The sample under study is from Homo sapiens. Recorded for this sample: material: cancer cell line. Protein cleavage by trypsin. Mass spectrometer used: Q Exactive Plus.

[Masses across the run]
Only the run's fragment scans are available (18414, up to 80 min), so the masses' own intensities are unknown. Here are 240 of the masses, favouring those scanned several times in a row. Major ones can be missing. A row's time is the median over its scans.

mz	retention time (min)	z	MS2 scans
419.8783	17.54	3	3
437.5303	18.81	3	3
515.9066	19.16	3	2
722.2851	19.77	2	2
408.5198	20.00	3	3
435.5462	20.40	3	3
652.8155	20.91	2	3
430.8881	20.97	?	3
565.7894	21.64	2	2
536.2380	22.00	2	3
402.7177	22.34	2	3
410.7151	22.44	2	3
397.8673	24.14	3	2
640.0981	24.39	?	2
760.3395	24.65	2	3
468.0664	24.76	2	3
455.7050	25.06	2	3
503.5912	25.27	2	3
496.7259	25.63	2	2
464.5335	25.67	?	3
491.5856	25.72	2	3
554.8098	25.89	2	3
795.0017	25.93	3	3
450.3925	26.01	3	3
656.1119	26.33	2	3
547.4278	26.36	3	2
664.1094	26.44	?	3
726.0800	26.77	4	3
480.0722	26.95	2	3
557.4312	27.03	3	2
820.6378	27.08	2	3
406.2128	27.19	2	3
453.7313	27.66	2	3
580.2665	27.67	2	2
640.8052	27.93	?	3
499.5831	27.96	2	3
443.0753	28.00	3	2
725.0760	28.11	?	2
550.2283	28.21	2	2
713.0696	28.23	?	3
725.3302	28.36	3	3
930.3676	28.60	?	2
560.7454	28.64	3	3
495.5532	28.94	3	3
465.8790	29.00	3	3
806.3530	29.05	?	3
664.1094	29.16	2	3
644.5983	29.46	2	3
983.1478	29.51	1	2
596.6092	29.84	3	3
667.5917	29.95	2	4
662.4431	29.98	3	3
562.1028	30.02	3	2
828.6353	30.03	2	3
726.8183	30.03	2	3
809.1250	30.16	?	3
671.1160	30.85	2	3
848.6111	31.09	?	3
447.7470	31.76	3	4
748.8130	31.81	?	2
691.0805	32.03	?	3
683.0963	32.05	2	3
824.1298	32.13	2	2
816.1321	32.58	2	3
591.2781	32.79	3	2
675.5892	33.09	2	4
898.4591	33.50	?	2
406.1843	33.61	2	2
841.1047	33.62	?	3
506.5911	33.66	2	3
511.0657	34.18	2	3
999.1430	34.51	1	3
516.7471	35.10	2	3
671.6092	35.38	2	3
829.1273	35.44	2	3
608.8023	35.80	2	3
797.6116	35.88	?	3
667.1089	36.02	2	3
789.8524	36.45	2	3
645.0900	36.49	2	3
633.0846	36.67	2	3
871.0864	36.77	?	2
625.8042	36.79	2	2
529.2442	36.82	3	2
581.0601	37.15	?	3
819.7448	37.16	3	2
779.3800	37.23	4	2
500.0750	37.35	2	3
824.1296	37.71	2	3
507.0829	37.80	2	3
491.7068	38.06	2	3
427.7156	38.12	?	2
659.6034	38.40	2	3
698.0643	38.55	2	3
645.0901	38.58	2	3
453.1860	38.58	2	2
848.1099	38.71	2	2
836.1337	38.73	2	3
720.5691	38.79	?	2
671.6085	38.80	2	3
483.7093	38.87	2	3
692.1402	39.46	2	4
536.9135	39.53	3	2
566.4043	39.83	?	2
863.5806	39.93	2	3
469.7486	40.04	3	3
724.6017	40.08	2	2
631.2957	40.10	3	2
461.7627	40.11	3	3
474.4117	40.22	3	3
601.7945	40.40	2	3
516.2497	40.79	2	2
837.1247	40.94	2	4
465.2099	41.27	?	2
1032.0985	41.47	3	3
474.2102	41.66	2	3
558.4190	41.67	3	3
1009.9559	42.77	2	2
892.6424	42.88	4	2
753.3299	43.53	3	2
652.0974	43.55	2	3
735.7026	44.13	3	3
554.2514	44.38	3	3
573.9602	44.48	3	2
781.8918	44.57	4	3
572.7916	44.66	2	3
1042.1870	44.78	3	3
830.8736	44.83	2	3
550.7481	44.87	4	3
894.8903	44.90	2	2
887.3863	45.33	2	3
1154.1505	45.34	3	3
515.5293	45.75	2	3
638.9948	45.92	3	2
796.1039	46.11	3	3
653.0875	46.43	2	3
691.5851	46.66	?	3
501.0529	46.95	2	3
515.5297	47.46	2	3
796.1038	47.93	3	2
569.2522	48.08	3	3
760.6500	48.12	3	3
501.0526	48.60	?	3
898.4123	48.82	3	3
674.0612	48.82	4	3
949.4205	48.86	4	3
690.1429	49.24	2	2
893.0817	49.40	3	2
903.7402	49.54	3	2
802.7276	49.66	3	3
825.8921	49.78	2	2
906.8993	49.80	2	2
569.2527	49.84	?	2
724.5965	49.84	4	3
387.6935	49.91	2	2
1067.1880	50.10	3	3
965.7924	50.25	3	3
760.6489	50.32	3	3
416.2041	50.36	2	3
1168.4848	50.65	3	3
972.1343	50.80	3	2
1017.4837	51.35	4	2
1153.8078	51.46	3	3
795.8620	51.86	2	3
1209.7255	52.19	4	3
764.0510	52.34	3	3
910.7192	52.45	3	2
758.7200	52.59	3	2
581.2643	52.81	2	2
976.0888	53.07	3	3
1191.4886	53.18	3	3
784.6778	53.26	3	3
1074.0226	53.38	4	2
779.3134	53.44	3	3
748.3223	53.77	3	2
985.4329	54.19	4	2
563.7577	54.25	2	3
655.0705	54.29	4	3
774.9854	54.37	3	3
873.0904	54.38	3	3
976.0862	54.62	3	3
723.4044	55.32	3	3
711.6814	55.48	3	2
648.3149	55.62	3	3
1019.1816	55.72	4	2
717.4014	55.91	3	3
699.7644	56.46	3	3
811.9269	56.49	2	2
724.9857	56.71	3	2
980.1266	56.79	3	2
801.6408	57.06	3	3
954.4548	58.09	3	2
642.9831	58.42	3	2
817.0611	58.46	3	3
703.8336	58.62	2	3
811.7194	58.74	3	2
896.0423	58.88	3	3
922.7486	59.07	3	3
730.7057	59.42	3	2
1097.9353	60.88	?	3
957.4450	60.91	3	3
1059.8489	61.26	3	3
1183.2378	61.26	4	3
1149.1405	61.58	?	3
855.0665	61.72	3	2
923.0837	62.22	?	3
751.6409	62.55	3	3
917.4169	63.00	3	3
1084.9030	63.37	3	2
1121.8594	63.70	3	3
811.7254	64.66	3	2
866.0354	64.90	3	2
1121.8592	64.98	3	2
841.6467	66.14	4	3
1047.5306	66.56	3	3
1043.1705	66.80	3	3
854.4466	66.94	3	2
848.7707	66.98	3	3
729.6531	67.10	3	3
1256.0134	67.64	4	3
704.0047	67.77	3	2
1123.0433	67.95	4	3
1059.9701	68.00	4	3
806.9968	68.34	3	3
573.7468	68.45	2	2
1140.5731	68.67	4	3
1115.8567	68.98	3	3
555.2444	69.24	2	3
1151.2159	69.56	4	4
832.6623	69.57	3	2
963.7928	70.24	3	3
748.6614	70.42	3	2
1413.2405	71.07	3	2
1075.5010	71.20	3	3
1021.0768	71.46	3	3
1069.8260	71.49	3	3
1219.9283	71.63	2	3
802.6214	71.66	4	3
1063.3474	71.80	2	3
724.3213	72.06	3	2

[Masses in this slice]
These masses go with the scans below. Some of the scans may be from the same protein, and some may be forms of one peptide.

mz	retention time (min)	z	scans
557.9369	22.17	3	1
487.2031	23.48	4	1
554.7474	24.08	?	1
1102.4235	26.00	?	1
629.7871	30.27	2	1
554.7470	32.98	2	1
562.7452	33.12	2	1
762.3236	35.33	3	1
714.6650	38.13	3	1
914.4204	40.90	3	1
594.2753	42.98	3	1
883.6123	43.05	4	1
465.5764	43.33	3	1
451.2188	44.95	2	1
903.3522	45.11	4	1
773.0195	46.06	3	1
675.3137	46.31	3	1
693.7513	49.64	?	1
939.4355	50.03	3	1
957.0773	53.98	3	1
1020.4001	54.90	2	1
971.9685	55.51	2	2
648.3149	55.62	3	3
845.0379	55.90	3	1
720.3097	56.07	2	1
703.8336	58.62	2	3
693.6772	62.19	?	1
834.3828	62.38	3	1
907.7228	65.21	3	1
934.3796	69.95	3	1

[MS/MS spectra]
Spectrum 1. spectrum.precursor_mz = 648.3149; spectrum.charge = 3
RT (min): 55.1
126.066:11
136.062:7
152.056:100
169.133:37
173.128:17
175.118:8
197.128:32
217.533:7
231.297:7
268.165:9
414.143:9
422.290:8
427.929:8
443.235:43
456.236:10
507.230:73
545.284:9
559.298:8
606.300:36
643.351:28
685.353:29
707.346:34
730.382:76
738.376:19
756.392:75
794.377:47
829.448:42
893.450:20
Proposed peptide: S(ph)LSSSLQAPVVSTVGM(ox)QR 40%; alternatively SLSS(ph)SLQAPVVSTVGM(ox)QR 15%; alternatively SLSSS(ph)LQAPVVSTVGM(ox)QR 15%; alternatively SLS(ph)SSLQAPVVSTVGM(ox)QR 15%
Protein: Keratin, type I cytoskeletal 20 (KRT20, P35900) (or a close relative)
Annotation, taking the likeliest candidate:
- 175.118: y1
- 507.230: y4
- 606.300: y5
- 707.346: y6
- 794.377: y7
- 893.450: y8
- 545.284: y10(2+)
- 443.235: y4-CH4SO
- 643.351: y6-CH4SO
- 730.382: y7-CH4SO
- 829.448: y8-CH4SO
- 685.353: b7-H3PO4
- 756.392: b8-H3PO4
- 169.133: int(PV-CO)
- 197.128: int(PV)
- 268.165: int(APV)

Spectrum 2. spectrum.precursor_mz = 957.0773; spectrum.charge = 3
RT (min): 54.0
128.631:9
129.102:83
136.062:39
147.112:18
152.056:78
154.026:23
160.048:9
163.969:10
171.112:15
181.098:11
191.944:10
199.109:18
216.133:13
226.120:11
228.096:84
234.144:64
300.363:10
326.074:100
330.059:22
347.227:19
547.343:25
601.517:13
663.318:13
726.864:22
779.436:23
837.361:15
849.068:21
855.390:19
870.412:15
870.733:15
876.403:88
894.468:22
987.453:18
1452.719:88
Proposed peptide: SGT(ph)PTQDEM(ox)MDKPTSSSVDTMSLLSK 55%; alternatively S(ph)GTPTQDEMM(ox)DKPTSSSVDTMSLLSK 15%; alternatively S(ph)GTPTQDEM(ox)MDKPTSSSVDTMSLLSK 15%
Protein: Regulation of nuclear pre-mRNA domain-containing protein 2 (RPRD2, Q5VT52)
Annotation, taking the likeliest candidate:
- 147.112: y1
- 234.144: y2
- 347.227: y3
- 547.343: y5
- 779.436: y7
- 1452.719: y14
- 726.864: y14(2+)
- 987.453: y18(2+)
- 326.074: b3
- 129.102: y1-H2O
- 216.133: y2-H2O
- 228.096: b3-H3PO4
- 171.112: int(PT-CO)
- 181.098: int(PT-H2O)
- 199.109: int(PT)

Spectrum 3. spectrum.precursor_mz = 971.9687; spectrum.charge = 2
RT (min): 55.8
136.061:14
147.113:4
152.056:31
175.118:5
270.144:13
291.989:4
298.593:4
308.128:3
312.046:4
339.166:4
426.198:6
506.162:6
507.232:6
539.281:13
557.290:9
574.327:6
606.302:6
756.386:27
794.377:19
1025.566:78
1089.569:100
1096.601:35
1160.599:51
Proposed peptide: S(ph)LSSSLQAPVVSTVGM(ox)QR 35%; alternatively SLS(ph)SSLQAPVVSTVGM(ox)QR 25%; alternatively SLSSS(ph)LQAPVVSTVGM(ox)QR 20%; alternatively SLSS(ph)SLQAPVVSTVGM(ox)QR 5%
Protein: Keratin, type I cytoskeletal 20 (KRT20, P35900) (or a close relative)
Annotation, taking the likeliest candidate:
- 175.118: y1
- 507.232: y4
- 606.302: y5
- 794.377: y7
- 1089.569: y10
- 1160.599: y11
- 1025.566: y10-CH4SO
- 1096.601: y11-CH4SO
- 270.144: b3-H3PO4
- 557.290: b6-H3PO4
- 756.386: b8-H3PO4

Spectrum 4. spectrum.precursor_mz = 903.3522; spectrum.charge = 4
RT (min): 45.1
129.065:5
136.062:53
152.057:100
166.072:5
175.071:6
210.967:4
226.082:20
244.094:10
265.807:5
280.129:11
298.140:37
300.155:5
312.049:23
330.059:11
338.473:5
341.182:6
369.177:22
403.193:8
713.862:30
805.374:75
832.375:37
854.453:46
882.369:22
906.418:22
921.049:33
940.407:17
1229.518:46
Proposed peptide: SSS(ph)LDALDADS(ph)EGEGHSEPSHIC(cam)YTPGSQSSSR 30%; alternatively SS(ph)SLDALDADS(ph)EGEGHSEPSHIC(cam)YTPGSQSSSR 5%; alternatively S(ph)SSLDALDADS(ph)EGEGHSEPSHIC(cam)YTPGSQSSSR 5%
Protein: Rho guanine nucleotide exchange factor 28 (ARHGEF28, Q8N1W1), if the peptide is right
Annotation, taking the likeliest candidate:
- 805.374: y8
- 403.193: y8(2+)
- 906.418: y9
- 1229.518: y11
- 832.375: y15(2+)
- 940.407: y17(2+)
- 175.071: b2
- 244.094: b3-H3PO4
- 300.155: int(LDA)

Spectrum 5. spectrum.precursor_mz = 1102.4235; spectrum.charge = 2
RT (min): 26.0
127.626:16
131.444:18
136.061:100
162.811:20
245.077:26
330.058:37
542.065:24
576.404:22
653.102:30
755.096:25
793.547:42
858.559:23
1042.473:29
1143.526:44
Proposed peptide: KPAQEETEETS(ph)SQESAEED 20%; alternatively KPAQEETEETSS(ph)QESAEED 20%; alternatively KPAQEETEETSSQES(ph)AEED 10%
Protein: High mobility group protein HMGI-C (HMGA2, P52926), if the peptide is right
Annotation, taking the likeliest candidate:
- 1042.473: b9
- 1143.526: b10
- 245.077: y2-H2O

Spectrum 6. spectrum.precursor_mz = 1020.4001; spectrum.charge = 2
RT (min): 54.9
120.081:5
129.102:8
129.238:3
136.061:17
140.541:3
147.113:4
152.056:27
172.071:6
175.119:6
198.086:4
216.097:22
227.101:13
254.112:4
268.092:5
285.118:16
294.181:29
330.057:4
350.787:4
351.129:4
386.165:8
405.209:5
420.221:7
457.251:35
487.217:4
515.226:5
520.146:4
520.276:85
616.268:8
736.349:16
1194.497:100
Proposed peptide: SQS(ph)TTFNPDDMSEPEFK 65%; alternatively SQSTT(ph)FNPDDMSEPEFK 20%; alternatively SQST(ph)TFNPDDMSEPEFK 10%
Protein: Liprin-beta-1 (PPFIBP1, Q86W92)
Annotation, taking the likeliest candidate:
- 147.113: y1
- 294.181: y2
- 520.276: y4
- 736.349: y6
- 1194.497: y10
- 216.097: b2
- 129.102: y1-H2O
- 405.209: y3-H2O
- 198.086: b2-H2O
- 285.118: b3-H3PO4
- 386.165: b4-H3PO4
- 487.217: b5-H3PO4
- 227.101: int(EP)
- 120.081: F immonium

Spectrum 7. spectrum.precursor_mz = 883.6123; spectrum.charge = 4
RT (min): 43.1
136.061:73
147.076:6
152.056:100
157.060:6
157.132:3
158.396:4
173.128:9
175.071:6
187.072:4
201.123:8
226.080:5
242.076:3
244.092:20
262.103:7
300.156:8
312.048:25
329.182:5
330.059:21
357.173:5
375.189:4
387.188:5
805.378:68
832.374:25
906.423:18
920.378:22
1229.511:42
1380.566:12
Proposed peptide: SSSLDALDADSEGEGHS(ph)EPSHIC(cam)YTPGSQSSSR via the M+1 peak 30%; alternatively SSSLDALDADS(ph)EGEGHSEPSHIC(cam)YTPGSQSSSR via the M+1 peak 25%
Protein: Rho guanine nucleotide exchange factor 28 (ARHGEF28, Q8N1W1), if the peptide is right
Annotation, taking the likeliest candidate:
- 805.378: y8
- 906.423: y9
- 1229.511: y11
- 832.374: y15(2+)
- 175.071: b2
- 262.103: b3
- 375.189: b4
- 157.060: b2-H2O
- 244.092: b3-H2O
- 357.173: b4-H2O
- 147.076: a2
- 173.128: int(SL-CO)
- 187.072: int(DA)
- 201.123: int(SL)
- 300.156: int(LDA)
- 387.188: int(SLDA)

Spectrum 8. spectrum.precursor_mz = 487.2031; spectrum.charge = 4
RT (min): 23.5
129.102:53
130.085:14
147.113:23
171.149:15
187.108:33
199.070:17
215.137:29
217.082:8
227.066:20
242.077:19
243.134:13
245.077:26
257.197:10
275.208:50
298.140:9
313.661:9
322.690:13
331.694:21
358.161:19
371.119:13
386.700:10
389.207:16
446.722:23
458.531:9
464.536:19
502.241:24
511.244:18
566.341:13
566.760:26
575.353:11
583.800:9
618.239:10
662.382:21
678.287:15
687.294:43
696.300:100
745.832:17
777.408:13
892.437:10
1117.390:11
Proposed peptide: IEDVGS(ph)DEEDDSGKDKK 99%
Protein: Heat shock protein HSP 90-beta (HSP90AB1, P08238) (or a close relative)
Annotation:
- 147.113: y1
- 275.208: y2
- 575.353: y5
- 662.382: y6
- 331.694: y6(2+)
- 777.408: y7
- 389.207: y7(2+)
- 892.437: y8
- 446.722: y8(2+)
- 511.244: y9(2+)
- 243.134: b2
- 358.161: b3
- 129.102: y1-H2O
- 130.085: y1-NH3
- 257.197: y2-H2O
- 187.108: y3-NH3(2+)
- 322.690: y6-H2O(2+)
- 502.241: y9-H2O(2+)
- 566.760: y10-H2O(2+)
- 696.300: y13-H3PO4(2+)
- 745.832: y14-H3PO4(2+)
- 215.137: a2
- 217.082: int(ED-CO)
- 227.066: int(ED-H2O)
- 245.077: int(ED)

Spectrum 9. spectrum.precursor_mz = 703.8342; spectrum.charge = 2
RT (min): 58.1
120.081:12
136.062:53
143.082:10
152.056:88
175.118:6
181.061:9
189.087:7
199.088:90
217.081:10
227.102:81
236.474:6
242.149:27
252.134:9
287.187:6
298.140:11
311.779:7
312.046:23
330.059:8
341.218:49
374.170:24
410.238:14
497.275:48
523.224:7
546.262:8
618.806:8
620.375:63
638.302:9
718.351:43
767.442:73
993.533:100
Proposed peptide: no confident match

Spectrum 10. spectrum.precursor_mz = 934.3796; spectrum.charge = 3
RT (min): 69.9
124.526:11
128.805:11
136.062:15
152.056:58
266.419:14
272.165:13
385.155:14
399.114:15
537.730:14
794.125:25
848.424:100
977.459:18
Proposed peptide: TGIPS(ph)GDELDS(ph)FETNTEPDFNISR 15%; alternatively TGIPSGDELDS(ph)FET(ph)NTEPDFNISR 10%; alternatively TGIPS(ph)GDELDSFET(ph)NTEPDFNISR 10%; alternatively TGIPSGDELDS(ph)FETNT(ph)EPDFNISR 5%
Protein: Rho guanine nucleotide exchange factor 28 (ARHGEF28, Q8N1W1), if the peptide is right
Annotation, taking the likeliest candidate:
- 848.424: y7
- 977.459: y8
- 272.165: b3

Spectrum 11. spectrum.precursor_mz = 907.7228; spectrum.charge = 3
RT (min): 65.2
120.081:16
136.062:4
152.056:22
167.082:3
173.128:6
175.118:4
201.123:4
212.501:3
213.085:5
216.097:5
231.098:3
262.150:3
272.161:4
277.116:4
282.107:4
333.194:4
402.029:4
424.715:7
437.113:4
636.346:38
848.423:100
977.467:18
Proposed peptide: TGIPS(ph)GDELDSFETNTEPDFNISR 30%; alternatively TGIPSGDELDS(ph)FETNTEPDFNISR 30%; alternatively TGIPSGDELDSFET(ph)NTEPDFNISR 20%; alternatively TGIPSGDELDSFETNT(ph)EPDFNISR 10%
Protein: Rho guanine nucleotide exchange factor 28 (ARHGEF28, Q8N1W1)
Annotation, taking the likeliest candidate:
- 175.118: y1
- 262.150: y2
- 636.346: y5
- 848.423: y7
- 424.715: y7(2+)
- 977.467: y8
- 272.161: b3
- 173.128: int(IS-CO)
- 201.123: int(IS)
- 213.085: int(PD)
- 216.097: int(TN)
- 231.098: int(ET)
- 277.116: int(FE)
- 120.081: F immonium

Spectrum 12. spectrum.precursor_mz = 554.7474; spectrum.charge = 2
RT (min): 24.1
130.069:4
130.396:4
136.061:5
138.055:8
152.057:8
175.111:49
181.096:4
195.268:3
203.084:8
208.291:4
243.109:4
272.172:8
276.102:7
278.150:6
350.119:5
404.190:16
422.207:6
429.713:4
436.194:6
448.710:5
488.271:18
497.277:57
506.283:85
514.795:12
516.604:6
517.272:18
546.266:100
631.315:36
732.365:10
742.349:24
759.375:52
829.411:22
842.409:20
Proposed peptide: MAM(ox)QNLNDR 95%
Protein: Keratin, type I cytoskeletal 20 (KRT20, P35900) (or a close relative)
Annotation:
- 404.190: y3
- 517.272: y4
- 631.315: y5
- 759.375: y6
- 203.084: b2
- 350.119: b3
- 742.349: y6-NH3
- 842.409: y7-CH4SO

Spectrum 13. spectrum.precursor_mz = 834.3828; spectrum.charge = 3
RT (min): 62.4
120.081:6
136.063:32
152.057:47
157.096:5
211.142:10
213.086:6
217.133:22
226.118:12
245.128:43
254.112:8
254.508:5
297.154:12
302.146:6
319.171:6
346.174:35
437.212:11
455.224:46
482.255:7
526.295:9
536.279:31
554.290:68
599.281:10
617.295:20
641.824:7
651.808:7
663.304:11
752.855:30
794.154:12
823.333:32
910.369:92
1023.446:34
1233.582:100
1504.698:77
Proposed peptide: GVSAS(ph)AVPFTPSSPLLSC(cam)SQEGSR 35%; alternatively GVS(ph)ASAVPFTPSSPLLSC(cam)SQEGSR 35%; alternatively GVSASAVPFT(ph)PSSPLLSC(cam)SQEGSR 20%
Protein: ARF GTPase-activating protein GIT1 (GIT1, Q9Y2X7)
Annotation, taking the likeliest candidate:
- 319.171: y3
- 663.304: y6
- 823.333: y7
- 910.369: y8
- 1023.446: y9
- 1233.582: y11
- 617.295: y11(2+)
- 1504.698: y14
- 752.855: y14(2+)
- 157.096: b2
- 302.146: y3-NH3
- 651.808: y12-H2O(2+)
- 226.118: b3-H2O
- 297.154: b4-H2O
- 455.224: b6-H3PO4
- 554.290: b7-H3PO4
- 211.142: int(PL)
- 217.133: int(PF-CO)
- 245.128: int(PF)
- 346.174: int(PFT)
- 120.081: F immonium

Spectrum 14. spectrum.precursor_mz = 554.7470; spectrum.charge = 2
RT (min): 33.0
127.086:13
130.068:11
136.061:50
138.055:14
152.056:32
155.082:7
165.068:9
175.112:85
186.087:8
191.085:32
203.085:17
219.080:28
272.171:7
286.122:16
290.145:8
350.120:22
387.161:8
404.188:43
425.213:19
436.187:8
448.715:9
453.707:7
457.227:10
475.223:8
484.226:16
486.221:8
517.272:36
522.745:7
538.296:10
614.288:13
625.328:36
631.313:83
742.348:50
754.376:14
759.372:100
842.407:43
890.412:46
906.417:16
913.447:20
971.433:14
Same precursor as scan 12, but 9 min later. A modification may sit on another residue here, which would move the fragments between the two sites. Recurring here: scan 12's b3, y3, y4, y5 and y6.
Proposed peptide: M(ox)AMQNLNDR 55%; alternatively MAM(ox)QNLNDR 45%
Protein: Keratin, type I cytoskeletal 20 (KRT20, P35900) (or a close relative)
Annotation, taking the likeliest candidate:
- 290.145: y2
- 404.188: y3
- 517.272: y4
- 631.313: y5
- 759.372: y6
- 890.412: y7
- 219.080: b2
- 350.120: b3
- 387.161: y3-NH3
- 614.288: y5-NH3
- 742.348: y6-NH3
- 155.082: b2-CH4SO
- 286.122: b3-CH4SO
- 191.085: a2
- 522.745: prec-CH4SO(2+)
- 203.085: int(AM)

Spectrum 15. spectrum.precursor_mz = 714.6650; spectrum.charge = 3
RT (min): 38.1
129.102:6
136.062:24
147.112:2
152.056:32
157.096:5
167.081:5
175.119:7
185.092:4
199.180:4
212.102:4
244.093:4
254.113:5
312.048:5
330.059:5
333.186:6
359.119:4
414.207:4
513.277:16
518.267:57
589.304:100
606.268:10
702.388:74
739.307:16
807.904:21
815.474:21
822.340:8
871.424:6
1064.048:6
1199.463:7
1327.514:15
Proposed peptide: SRTS(ph)VQTEDDQLIAGQSAR 50%; alternatively SRT(ph)SVQTEDDQLIAGQSAR 25%; alternatively S(ph)RTSVQTEDDQLIAGQSAR 20%
Protein: Catenin alpha-1 (CTNNA1, P35221) (or a close relative)
Annotation, taking the likeliest candidate:
- 175.119: y1
- 333.186: y3
- 518.267: y5
- 589.304: y6
- 702.388: y7
- 815.474: y8
- 739.307: b6
- 1199.463: b10
- 1327.514: b11
- 414.207: b4-H3PO4
- 513.277: b5-H3PO4
- 871.424: b8-H3PO4
- 244.093: int(DQ)
- 359.119: int(DDQ)

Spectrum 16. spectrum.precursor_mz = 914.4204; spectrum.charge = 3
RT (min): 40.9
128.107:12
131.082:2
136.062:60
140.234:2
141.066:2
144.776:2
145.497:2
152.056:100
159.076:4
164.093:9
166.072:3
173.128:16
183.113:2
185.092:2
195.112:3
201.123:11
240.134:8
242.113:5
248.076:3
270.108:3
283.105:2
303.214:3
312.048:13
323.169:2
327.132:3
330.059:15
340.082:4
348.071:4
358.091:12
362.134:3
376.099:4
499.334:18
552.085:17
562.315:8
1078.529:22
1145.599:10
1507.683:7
Proposed peptide: VTGTEGSSSTLVDYTSTSSTGGS(ph)PVRK 35%; alternatively VTGTEGSSSTLVDYTSTSS(ph)TGGSPVRK 5%
Protein: E3 ubiquitin-protein ligase RBBP6 (RBBP6, Q7Z6E9), if the peptide is right
Annotation, taking the likeliest candidate:
- 303.214: y2
- 499.334: y4
- 1507.683: y14
- 201.123: b2
- 1145.599: y12-H3PO4
- 1078.529: y22-H3PO4(2+)
- 183.113: b2-H2O
- 240.134: b3-H2O
- 173.128: a2

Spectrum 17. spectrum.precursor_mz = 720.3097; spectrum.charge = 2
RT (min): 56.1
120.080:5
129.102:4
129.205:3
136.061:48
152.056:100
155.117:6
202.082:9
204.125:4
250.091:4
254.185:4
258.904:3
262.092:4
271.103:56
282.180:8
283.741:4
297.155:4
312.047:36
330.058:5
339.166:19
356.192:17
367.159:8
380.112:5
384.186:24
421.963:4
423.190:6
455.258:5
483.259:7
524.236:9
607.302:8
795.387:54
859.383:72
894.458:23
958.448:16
Proposed peptide: SNS(ph)LVSTFTM(ox)EK 90%; alternatively S(ph)NSLVSTFTM(ox)EK 5%
Protein: Pleckstrin homology domain-containing family A member 1 (PLEKHA1, Q9HB21)
Annotation, taking the likeliest candidate:
- 423.190: y3
- 524.236: y4
- 859.383: y7
- 958.448: y8
- 202.082: b2
- 129.102: y1-H2O
- 607.302: y5-CH4SO
- 795.387: y7-CH4SO
- 894.458: y8-CH4SO
- 271.103: b3-H3PO4
- 384.186: b4-H3PO4
- 483.259: b5-H3PO4
- 120.080: F immonium

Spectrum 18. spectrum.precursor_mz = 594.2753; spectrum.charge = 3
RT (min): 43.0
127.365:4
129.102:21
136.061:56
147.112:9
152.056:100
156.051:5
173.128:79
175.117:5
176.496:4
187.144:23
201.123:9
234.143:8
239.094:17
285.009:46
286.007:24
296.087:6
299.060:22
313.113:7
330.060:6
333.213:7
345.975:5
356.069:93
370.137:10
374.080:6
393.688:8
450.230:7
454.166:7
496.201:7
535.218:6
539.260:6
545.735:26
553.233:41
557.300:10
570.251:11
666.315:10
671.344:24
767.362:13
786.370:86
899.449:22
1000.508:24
Proposed peptide: GGIM(ox)APKDIMTNT(ph)HAK 45%; alternatively GGIM(ox)APKDIMT(ph)NTHAK 45%
Protein: Kelch-like protein 12 (KLHL12, Q53G59)
Annotation, taking the likeliest candidate:
- 147.112: y1
- 671.344: b7
- 786.370: b8
- 393.688: b8(2+)
- 899.449: b9
- 450.230: b9(2+)
- 129.102: y1-H2O
- 201.123: y2-NH3

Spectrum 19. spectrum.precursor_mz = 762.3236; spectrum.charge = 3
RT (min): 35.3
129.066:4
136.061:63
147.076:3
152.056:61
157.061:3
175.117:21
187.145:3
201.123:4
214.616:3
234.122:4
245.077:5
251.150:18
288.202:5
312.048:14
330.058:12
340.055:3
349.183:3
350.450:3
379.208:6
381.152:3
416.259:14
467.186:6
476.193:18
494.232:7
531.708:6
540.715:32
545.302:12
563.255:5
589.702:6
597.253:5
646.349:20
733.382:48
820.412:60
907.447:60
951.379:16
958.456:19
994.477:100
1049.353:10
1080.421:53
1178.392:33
Proposed peptide: IHQDS(ph)ESGDELSSSSTEQIR 65%; alternatively IHQDSES(ph)GDELSSSSTEQIR 35%
Protein: Rho GTPase-activating protein 12 (ARHGAP12, Q8IWW6)
Annotation, taking the likeliest candidate:
- 175.117: y1
- 288.202: y2
- 416.259: y3
- 545.302: y4
- 646.349: y5
- 733.382: y6
- 820.412: y7
- 907.447: y8
- 994.477: y9
- 251.150: b2
- 379.208: b3
- 494.232: b4
- 1049.353: b9
- 1178.392: b10
- 589.702: b10(2+)
- 563.255: b5-H3PO4
- 951.379: b9-H3PO4
- 476.193: b9-H3PO4(2+)
- 1080.421: b10-H3PO4
- 540.715: b10-H3PO4(2+)
- 597.253: b11-H3PO4(2+)
- 201.123: int(LS)
- 245.077: int(DE)
- 381.152: int(HQD)

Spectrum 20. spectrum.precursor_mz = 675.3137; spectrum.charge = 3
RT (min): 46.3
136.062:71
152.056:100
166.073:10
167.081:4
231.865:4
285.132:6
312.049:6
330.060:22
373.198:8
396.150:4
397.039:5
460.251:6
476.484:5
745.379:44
Proposed peptide: FHALSS(ph)PQSPFPSTPTSR 25%; alternatively FHALSSPQS(ph)PFPSTPTSR 25%; alternatively FHALS(ph)SPQSPFPSTPTSR 5%
Protein: Signal-induced proliferation-associated 1-like protein 1 (SIPA1L1, O43166), if the peptide is right
Annotation, taking the likeliest candidate:
- 460.251: y4
- 745.379: y7
- 373.198: y7(2+)
- 285.132: b2

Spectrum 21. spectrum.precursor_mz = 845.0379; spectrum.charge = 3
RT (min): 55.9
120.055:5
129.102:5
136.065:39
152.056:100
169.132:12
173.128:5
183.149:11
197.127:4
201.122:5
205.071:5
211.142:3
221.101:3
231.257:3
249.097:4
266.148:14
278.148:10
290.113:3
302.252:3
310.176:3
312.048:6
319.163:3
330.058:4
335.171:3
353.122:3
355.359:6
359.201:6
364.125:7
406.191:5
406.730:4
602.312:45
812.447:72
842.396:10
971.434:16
Proposed peptide: T(ph)PPGPPPPDDDEDDPVPLPVSGDK 90%
Protein: Protein virilizer homolog (VIRMA, Q69YN4)
Annotation:
- 319.163: y3
- 406.191: y4
- 602.312: y6
- 812.447: y8
- 406.730: y8(2+)
- 129.102: y1-H2O
- 278.148: b3-H3PO4
- 335.171: b4-H3PO4

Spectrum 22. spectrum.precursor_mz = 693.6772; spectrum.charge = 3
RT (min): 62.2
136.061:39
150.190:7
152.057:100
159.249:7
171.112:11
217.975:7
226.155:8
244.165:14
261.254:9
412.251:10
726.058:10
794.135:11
Proposed peptide: GLLPGGTQVLDGTSGFS(ph)PAPK 45%; alternatively GLLPGGTQVLDGTS(ph)GFSPAPK 5%
Protein: Cyclin-L2 (CCNL2, Q96S94), if the peptide is right
Annotation, taking the likeliest candidate:
- 244.165: y2
- 412.251: y4
- 171.112: b2
- 226.155: y2-H2O

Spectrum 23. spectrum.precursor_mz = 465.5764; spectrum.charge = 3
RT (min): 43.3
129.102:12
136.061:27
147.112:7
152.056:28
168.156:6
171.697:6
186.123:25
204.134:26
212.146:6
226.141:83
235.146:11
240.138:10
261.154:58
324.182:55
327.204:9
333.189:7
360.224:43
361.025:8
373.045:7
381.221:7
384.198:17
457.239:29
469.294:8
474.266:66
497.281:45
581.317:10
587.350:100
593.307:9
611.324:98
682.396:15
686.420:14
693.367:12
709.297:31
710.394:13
Proposed peptide: RASS(ph)LNVLNVGGK 60%; alternatively RAS(ph)SLNVLNVGGK 40%
Protein: Isoform J of Kinesin light chain 1 (KLC1, Q07866-4) (or a close relative)
Annotation, taking the likeliest candidate:
- 147.112: y1
- 204.134: y2
- 261.154: y3
- 360.224: y4
- 474.266: y5
- 587.350: y6
- 686.420: y7
- 709.297: b6
- 129.102: y1-H2O
- 186.123: y2-H2O
- 457.239: y5-NH3
- 384.198: b4-H3PO4
- 497.281: b5-H3PO4
- 611.324: b6-H3PO4
- 710.394: b7-H3PO4
- 327.204: int(LNV)

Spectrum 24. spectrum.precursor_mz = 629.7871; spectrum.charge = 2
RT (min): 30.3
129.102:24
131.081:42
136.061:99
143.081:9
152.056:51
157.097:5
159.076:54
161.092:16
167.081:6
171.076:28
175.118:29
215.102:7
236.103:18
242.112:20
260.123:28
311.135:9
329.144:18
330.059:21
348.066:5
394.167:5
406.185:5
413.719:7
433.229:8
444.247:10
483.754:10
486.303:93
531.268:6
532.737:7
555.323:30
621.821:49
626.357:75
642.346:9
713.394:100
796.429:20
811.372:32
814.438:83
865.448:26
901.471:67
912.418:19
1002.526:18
Proposed peptide: SATSTSAS(ph)PTLR 99%
Protein: Auxilin (DNAJC6, O75061)
Annotation:
- 175.118: y1
- 486.303: y4
- 811.372: y7
- 406.185: y7(2+)
- 912.418: y8
- 159.076: b2
- 260.123: b3
- 555.323: y5-H3PO4
- 626.357: y6-H3PO4
- 713.394: y7-H3PO4
- 814.438: y8-H3PO4
- 901.471: y9-H3PO4
- 1002.526: y10-H3PO4
- 242.112: b3-H2O
- 329.144: b4-H2O
- 131.081: a2

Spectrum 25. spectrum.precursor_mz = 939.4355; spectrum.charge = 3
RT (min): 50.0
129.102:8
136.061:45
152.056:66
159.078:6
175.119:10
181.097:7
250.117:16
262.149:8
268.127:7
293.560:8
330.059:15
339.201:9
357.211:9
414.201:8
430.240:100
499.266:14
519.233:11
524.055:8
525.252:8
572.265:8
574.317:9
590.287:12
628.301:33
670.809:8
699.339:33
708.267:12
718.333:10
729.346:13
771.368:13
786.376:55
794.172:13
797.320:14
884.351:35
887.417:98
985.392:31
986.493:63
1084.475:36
Proposed peptide: GTTATSAQANSTPTSVASVVTSAES(ph)PASR 90%
Protein: Transcriptional repressor p66-alpha (GATAD2A, Q86YP4)
Annotation:
- 175.119: y1
- 262.149: y2
- 430.240: y4
- 797.320: y7
- 884.351: y8
- 985.392: y9
- 1084.475: y10
- 159.078: b2
- 519.233: b6
- 590.287: b7
- 718.333: b8
- 499.266: y5-H3PO4
- 628.301: y6-H3PO4
- 708.267: y6-H2O
- 699.339: y7-H3PO4
- 786.376: y8-H3PO4
- 887.417: y9-H3PO4
- 986.493: y10-H3PO4
- 414.201: b5-H2O
- 572.265: b7-H2O
- 771.368: b9-H2O
- 357.211: int(VASV)

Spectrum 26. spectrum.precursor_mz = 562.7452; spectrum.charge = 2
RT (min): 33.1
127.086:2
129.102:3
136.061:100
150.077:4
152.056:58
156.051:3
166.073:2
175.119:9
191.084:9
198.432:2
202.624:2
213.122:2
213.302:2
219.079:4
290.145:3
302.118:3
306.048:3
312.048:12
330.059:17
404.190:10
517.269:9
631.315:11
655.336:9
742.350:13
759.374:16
Against scan 12, this peptide measures about 16.00 Da heavier. Shared peaks include that scan's y3, y4, y5 and y6. Moved by the same mass: scan 12's b2 to 219.079.
Proposed peptide: M(ox)AM(ox)QNLNDR 99%
Protein: Keratin, type I cytoskeletal 20 (KRT20, P35900) (or a close relative)
Annotation:
- 175.119: y1
- 290.145: y2
- 404.190: y3
- 517.269: y4
- 631.315: y5
- 759.374: y6
- 219.079: b2
- 742.350: y6-NH3
- 302.118: b3-CH4SO
- 191.084: a2

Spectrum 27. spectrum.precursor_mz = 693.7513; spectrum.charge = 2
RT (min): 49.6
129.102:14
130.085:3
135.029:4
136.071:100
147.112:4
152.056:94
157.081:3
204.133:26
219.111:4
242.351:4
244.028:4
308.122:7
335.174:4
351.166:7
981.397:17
Proposed peptide: SGYM(ox)S(ph)DSDLMGK 60%; alternatively SGYMS(ph)DSDLM(ox)GK 20%; alternatively SGYMSDS(ph)DLM(ox)GK 10%
Protein: Neuron navigator 1 (NAV1, Q8NEY1)
Annotation, taking the likeliest candidate:
- 147.112: y1
- 204.133: y2
- 335.174: y3
- 308.122: b3
- 129.102: y1-H2O
- 130.085: y1-NH3
- 981.397: y9-H3PO4

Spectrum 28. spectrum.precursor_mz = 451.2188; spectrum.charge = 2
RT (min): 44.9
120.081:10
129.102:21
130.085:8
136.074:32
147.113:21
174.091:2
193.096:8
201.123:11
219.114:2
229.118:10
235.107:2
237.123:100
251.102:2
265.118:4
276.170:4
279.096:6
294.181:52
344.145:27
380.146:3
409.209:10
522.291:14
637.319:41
Proposed peptide: SYEEVFK 65%
Protein: EF-hand domain-containing family member B (EFHB, Q8N7U6), if the peptide is right
Annotation:
- 147.113: y1
- 294.181: y2
- 522.291: y4
- 251.102: b2
- 380.146: b3
- 129.102: y1-H2O
- 130.085: y1-NH3
- 276.170: y2-H2O
- 120.081: F immonium
- 136.074: Y immonium

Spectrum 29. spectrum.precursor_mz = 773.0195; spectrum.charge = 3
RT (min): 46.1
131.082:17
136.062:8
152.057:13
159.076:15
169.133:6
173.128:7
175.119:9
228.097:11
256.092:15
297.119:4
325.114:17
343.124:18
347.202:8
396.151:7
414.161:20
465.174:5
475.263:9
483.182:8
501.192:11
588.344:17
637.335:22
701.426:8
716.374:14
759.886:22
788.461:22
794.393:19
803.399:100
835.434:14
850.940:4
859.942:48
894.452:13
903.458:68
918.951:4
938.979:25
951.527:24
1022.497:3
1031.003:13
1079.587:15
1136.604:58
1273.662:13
Proposed peptide: SAS(ph)DASISSGTHGQYSILQTAR 98%
Protein: Synaptojanin-2 (SYNJ2, O15056)
Annotation:
- 175.119: y1
- 347.202: y3
- 475.263: y4
- 588.344: y5
- 701.426: y6
- 788.461: y7
- 951.527: y8
- 1079.587: y9
- 1136.604: y10
- 1273.662: y11
- 637.335: y11(2+)
- 716.374: y13(2+)
- 759.886: y14(2+)
- 803.399: y15(2+)
- 859.942: y16(2+)
- 903.458: y17(2+)
- 938.979: y18(2+)
- 159.076: b2
- 794.393: y15-H2O(2+)
- 850.940: y16-H2O(2+)
- 894.452: y17-H2O(2+)
- 1031.003: y20-H3PO4(2+)
- 228.097: b3-H3PO4
- 343.124: b4-H3PO4
- 414.161: b5-H3PO4
- 501.192: b6-H3PO4
- 131.082: a2

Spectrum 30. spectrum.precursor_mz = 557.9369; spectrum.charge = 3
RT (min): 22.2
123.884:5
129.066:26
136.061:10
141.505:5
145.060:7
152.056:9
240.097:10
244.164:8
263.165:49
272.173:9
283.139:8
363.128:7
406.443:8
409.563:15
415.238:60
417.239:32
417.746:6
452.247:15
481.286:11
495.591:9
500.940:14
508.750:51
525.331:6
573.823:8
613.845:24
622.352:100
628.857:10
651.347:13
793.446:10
Proposed peptide: unknown

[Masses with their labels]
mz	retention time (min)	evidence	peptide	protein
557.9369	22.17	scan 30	unassigned	-
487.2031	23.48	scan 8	IEDVGS(ph)DEEDDSGKDKK	HSP90AB1 (or a close relative)
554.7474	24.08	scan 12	MAM(ox)QNLNDR	KRT20 (or a close relative)
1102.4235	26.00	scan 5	KPAQEETEETS(ph)SQESAEED (only a guess)	HMGA2, if the peptide is right
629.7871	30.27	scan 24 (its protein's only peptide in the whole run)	SATSTSAS(ph)PTLR	DNAJC6 (rests on one peptide)
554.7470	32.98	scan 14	M(ox)AMQNLNDR (site uncertain)	KRT20 (or a close relative)
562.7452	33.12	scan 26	M(ox)AM(ox)QNLNDR	KRT20 (or a close relative)
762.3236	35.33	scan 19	IHQDS(ph)ESGDELSSSSTEQIR (site uncertain)	ARHGAP12
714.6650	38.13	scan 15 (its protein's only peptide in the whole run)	SRTS(ph)VQTEDDQLIAGQSAR (site uncertain)	CTNNA1 (or a close relative) (rests on one peptide)
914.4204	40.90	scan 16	VTGTEGSSSTLVDYTSTSSTGGS(ph)PVRK (only a guess)	RBBP6, if the peptide is right
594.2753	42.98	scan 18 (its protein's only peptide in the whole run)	GGIM(ox)APKDIMTNT(ph)HAK (site uncertain)	KLHL12 (rests on one peptide)
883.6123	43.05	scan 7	SSSLDALDADSEGEGHS(ph)EPSHIC(cam)YTPGSQSSSR via the M+1 peak (only a guess)	ARHGEF28, if the peptide is right
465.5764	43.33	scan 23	RASS(ph)LNVLNVGGK (site uncertain)	KLC1 (or a close relative)
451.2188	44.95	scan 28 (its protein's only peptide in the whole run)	SYEEVFK (uncertain)	EFHB, if the peptide is right (rests on one peptide)
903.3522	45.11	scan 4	SSS(ph)LDALDADS(ph)EGEGHSEPSHIC(cam)YTPGSQSSSR (only a guess)	ARHGEF28, if the peptide is right
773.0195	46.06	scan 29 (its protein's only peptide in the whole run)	SAS(ph)DASISSGTHGQYSILQTAR	SYNJ2 (rests on one peptide)
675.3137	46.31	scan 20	FHALSS(ph)PQSPFPSTPTSR (only a guess)	SIPA1L1, if the peptide is right
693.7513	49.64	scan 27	SGYM(ox)S(ph)DSDLMGK (site uncertain)	NAV1
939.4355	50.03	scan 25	GTTATSAQANSTPTSVASVVTSAES(ph)PASR	GATAD2A
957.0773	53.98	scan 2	SGT(ph)PTQDEM(ox)MDKPTSSSVDTMSLLSK (site uncertain)	RPRD2
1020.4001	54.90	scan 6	SQS(ph)TTFNPDDMSEPEFK (site uncertain)	PPFIBP1
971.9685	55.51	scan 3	S(ph)LSSSLQAPVVSTVGM(ox)QR (site uncertain)	KRT20 (or a close relative)
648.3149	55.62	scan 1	S(ph)LSSSLQAPVVSTVGM(ox)QR (site uncertain)	KRT20 (or a close relative)
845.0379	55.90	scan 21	T(ph)PPGPPPPDDDEDDPVPLPVSGDK	VIRMA
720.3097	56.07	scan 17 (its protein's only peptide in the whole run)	SNS(ph)LVSTFTM(ox)EK (site uncertain)	PLEKHA1 (rests on one peptide)
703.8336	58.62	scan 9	unassigned	-
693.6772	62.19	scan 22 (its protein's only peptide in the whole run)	GLLPGGTQVLDGTSGFS(ph)PAPK (only a guess)	CCNL2, if the peptide is right (rests on one peptide)
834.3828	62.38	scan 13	GVSAS(ph)AVPFTPSSPLLSC(cam)SQEGSR (site uncertain)	GIT1
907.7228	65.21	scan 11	TGIPS(ph)GDELDSFETNTEPDFNISR (site uncertain)	ARHGEF28
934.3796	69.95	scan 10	TGIPS(ph)GDELDS(ph)FETNTEPDFNISR (only a guess)	ARHGEF28, if the peptide is right

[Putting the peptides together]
- Scans 1, 3, 12, 14 and 26: 2 peptides of Keratin, type I cytoskeletal 20 (KRT20, P35900). These scans cover residues 11-28 and 72-80 of its 424 residues.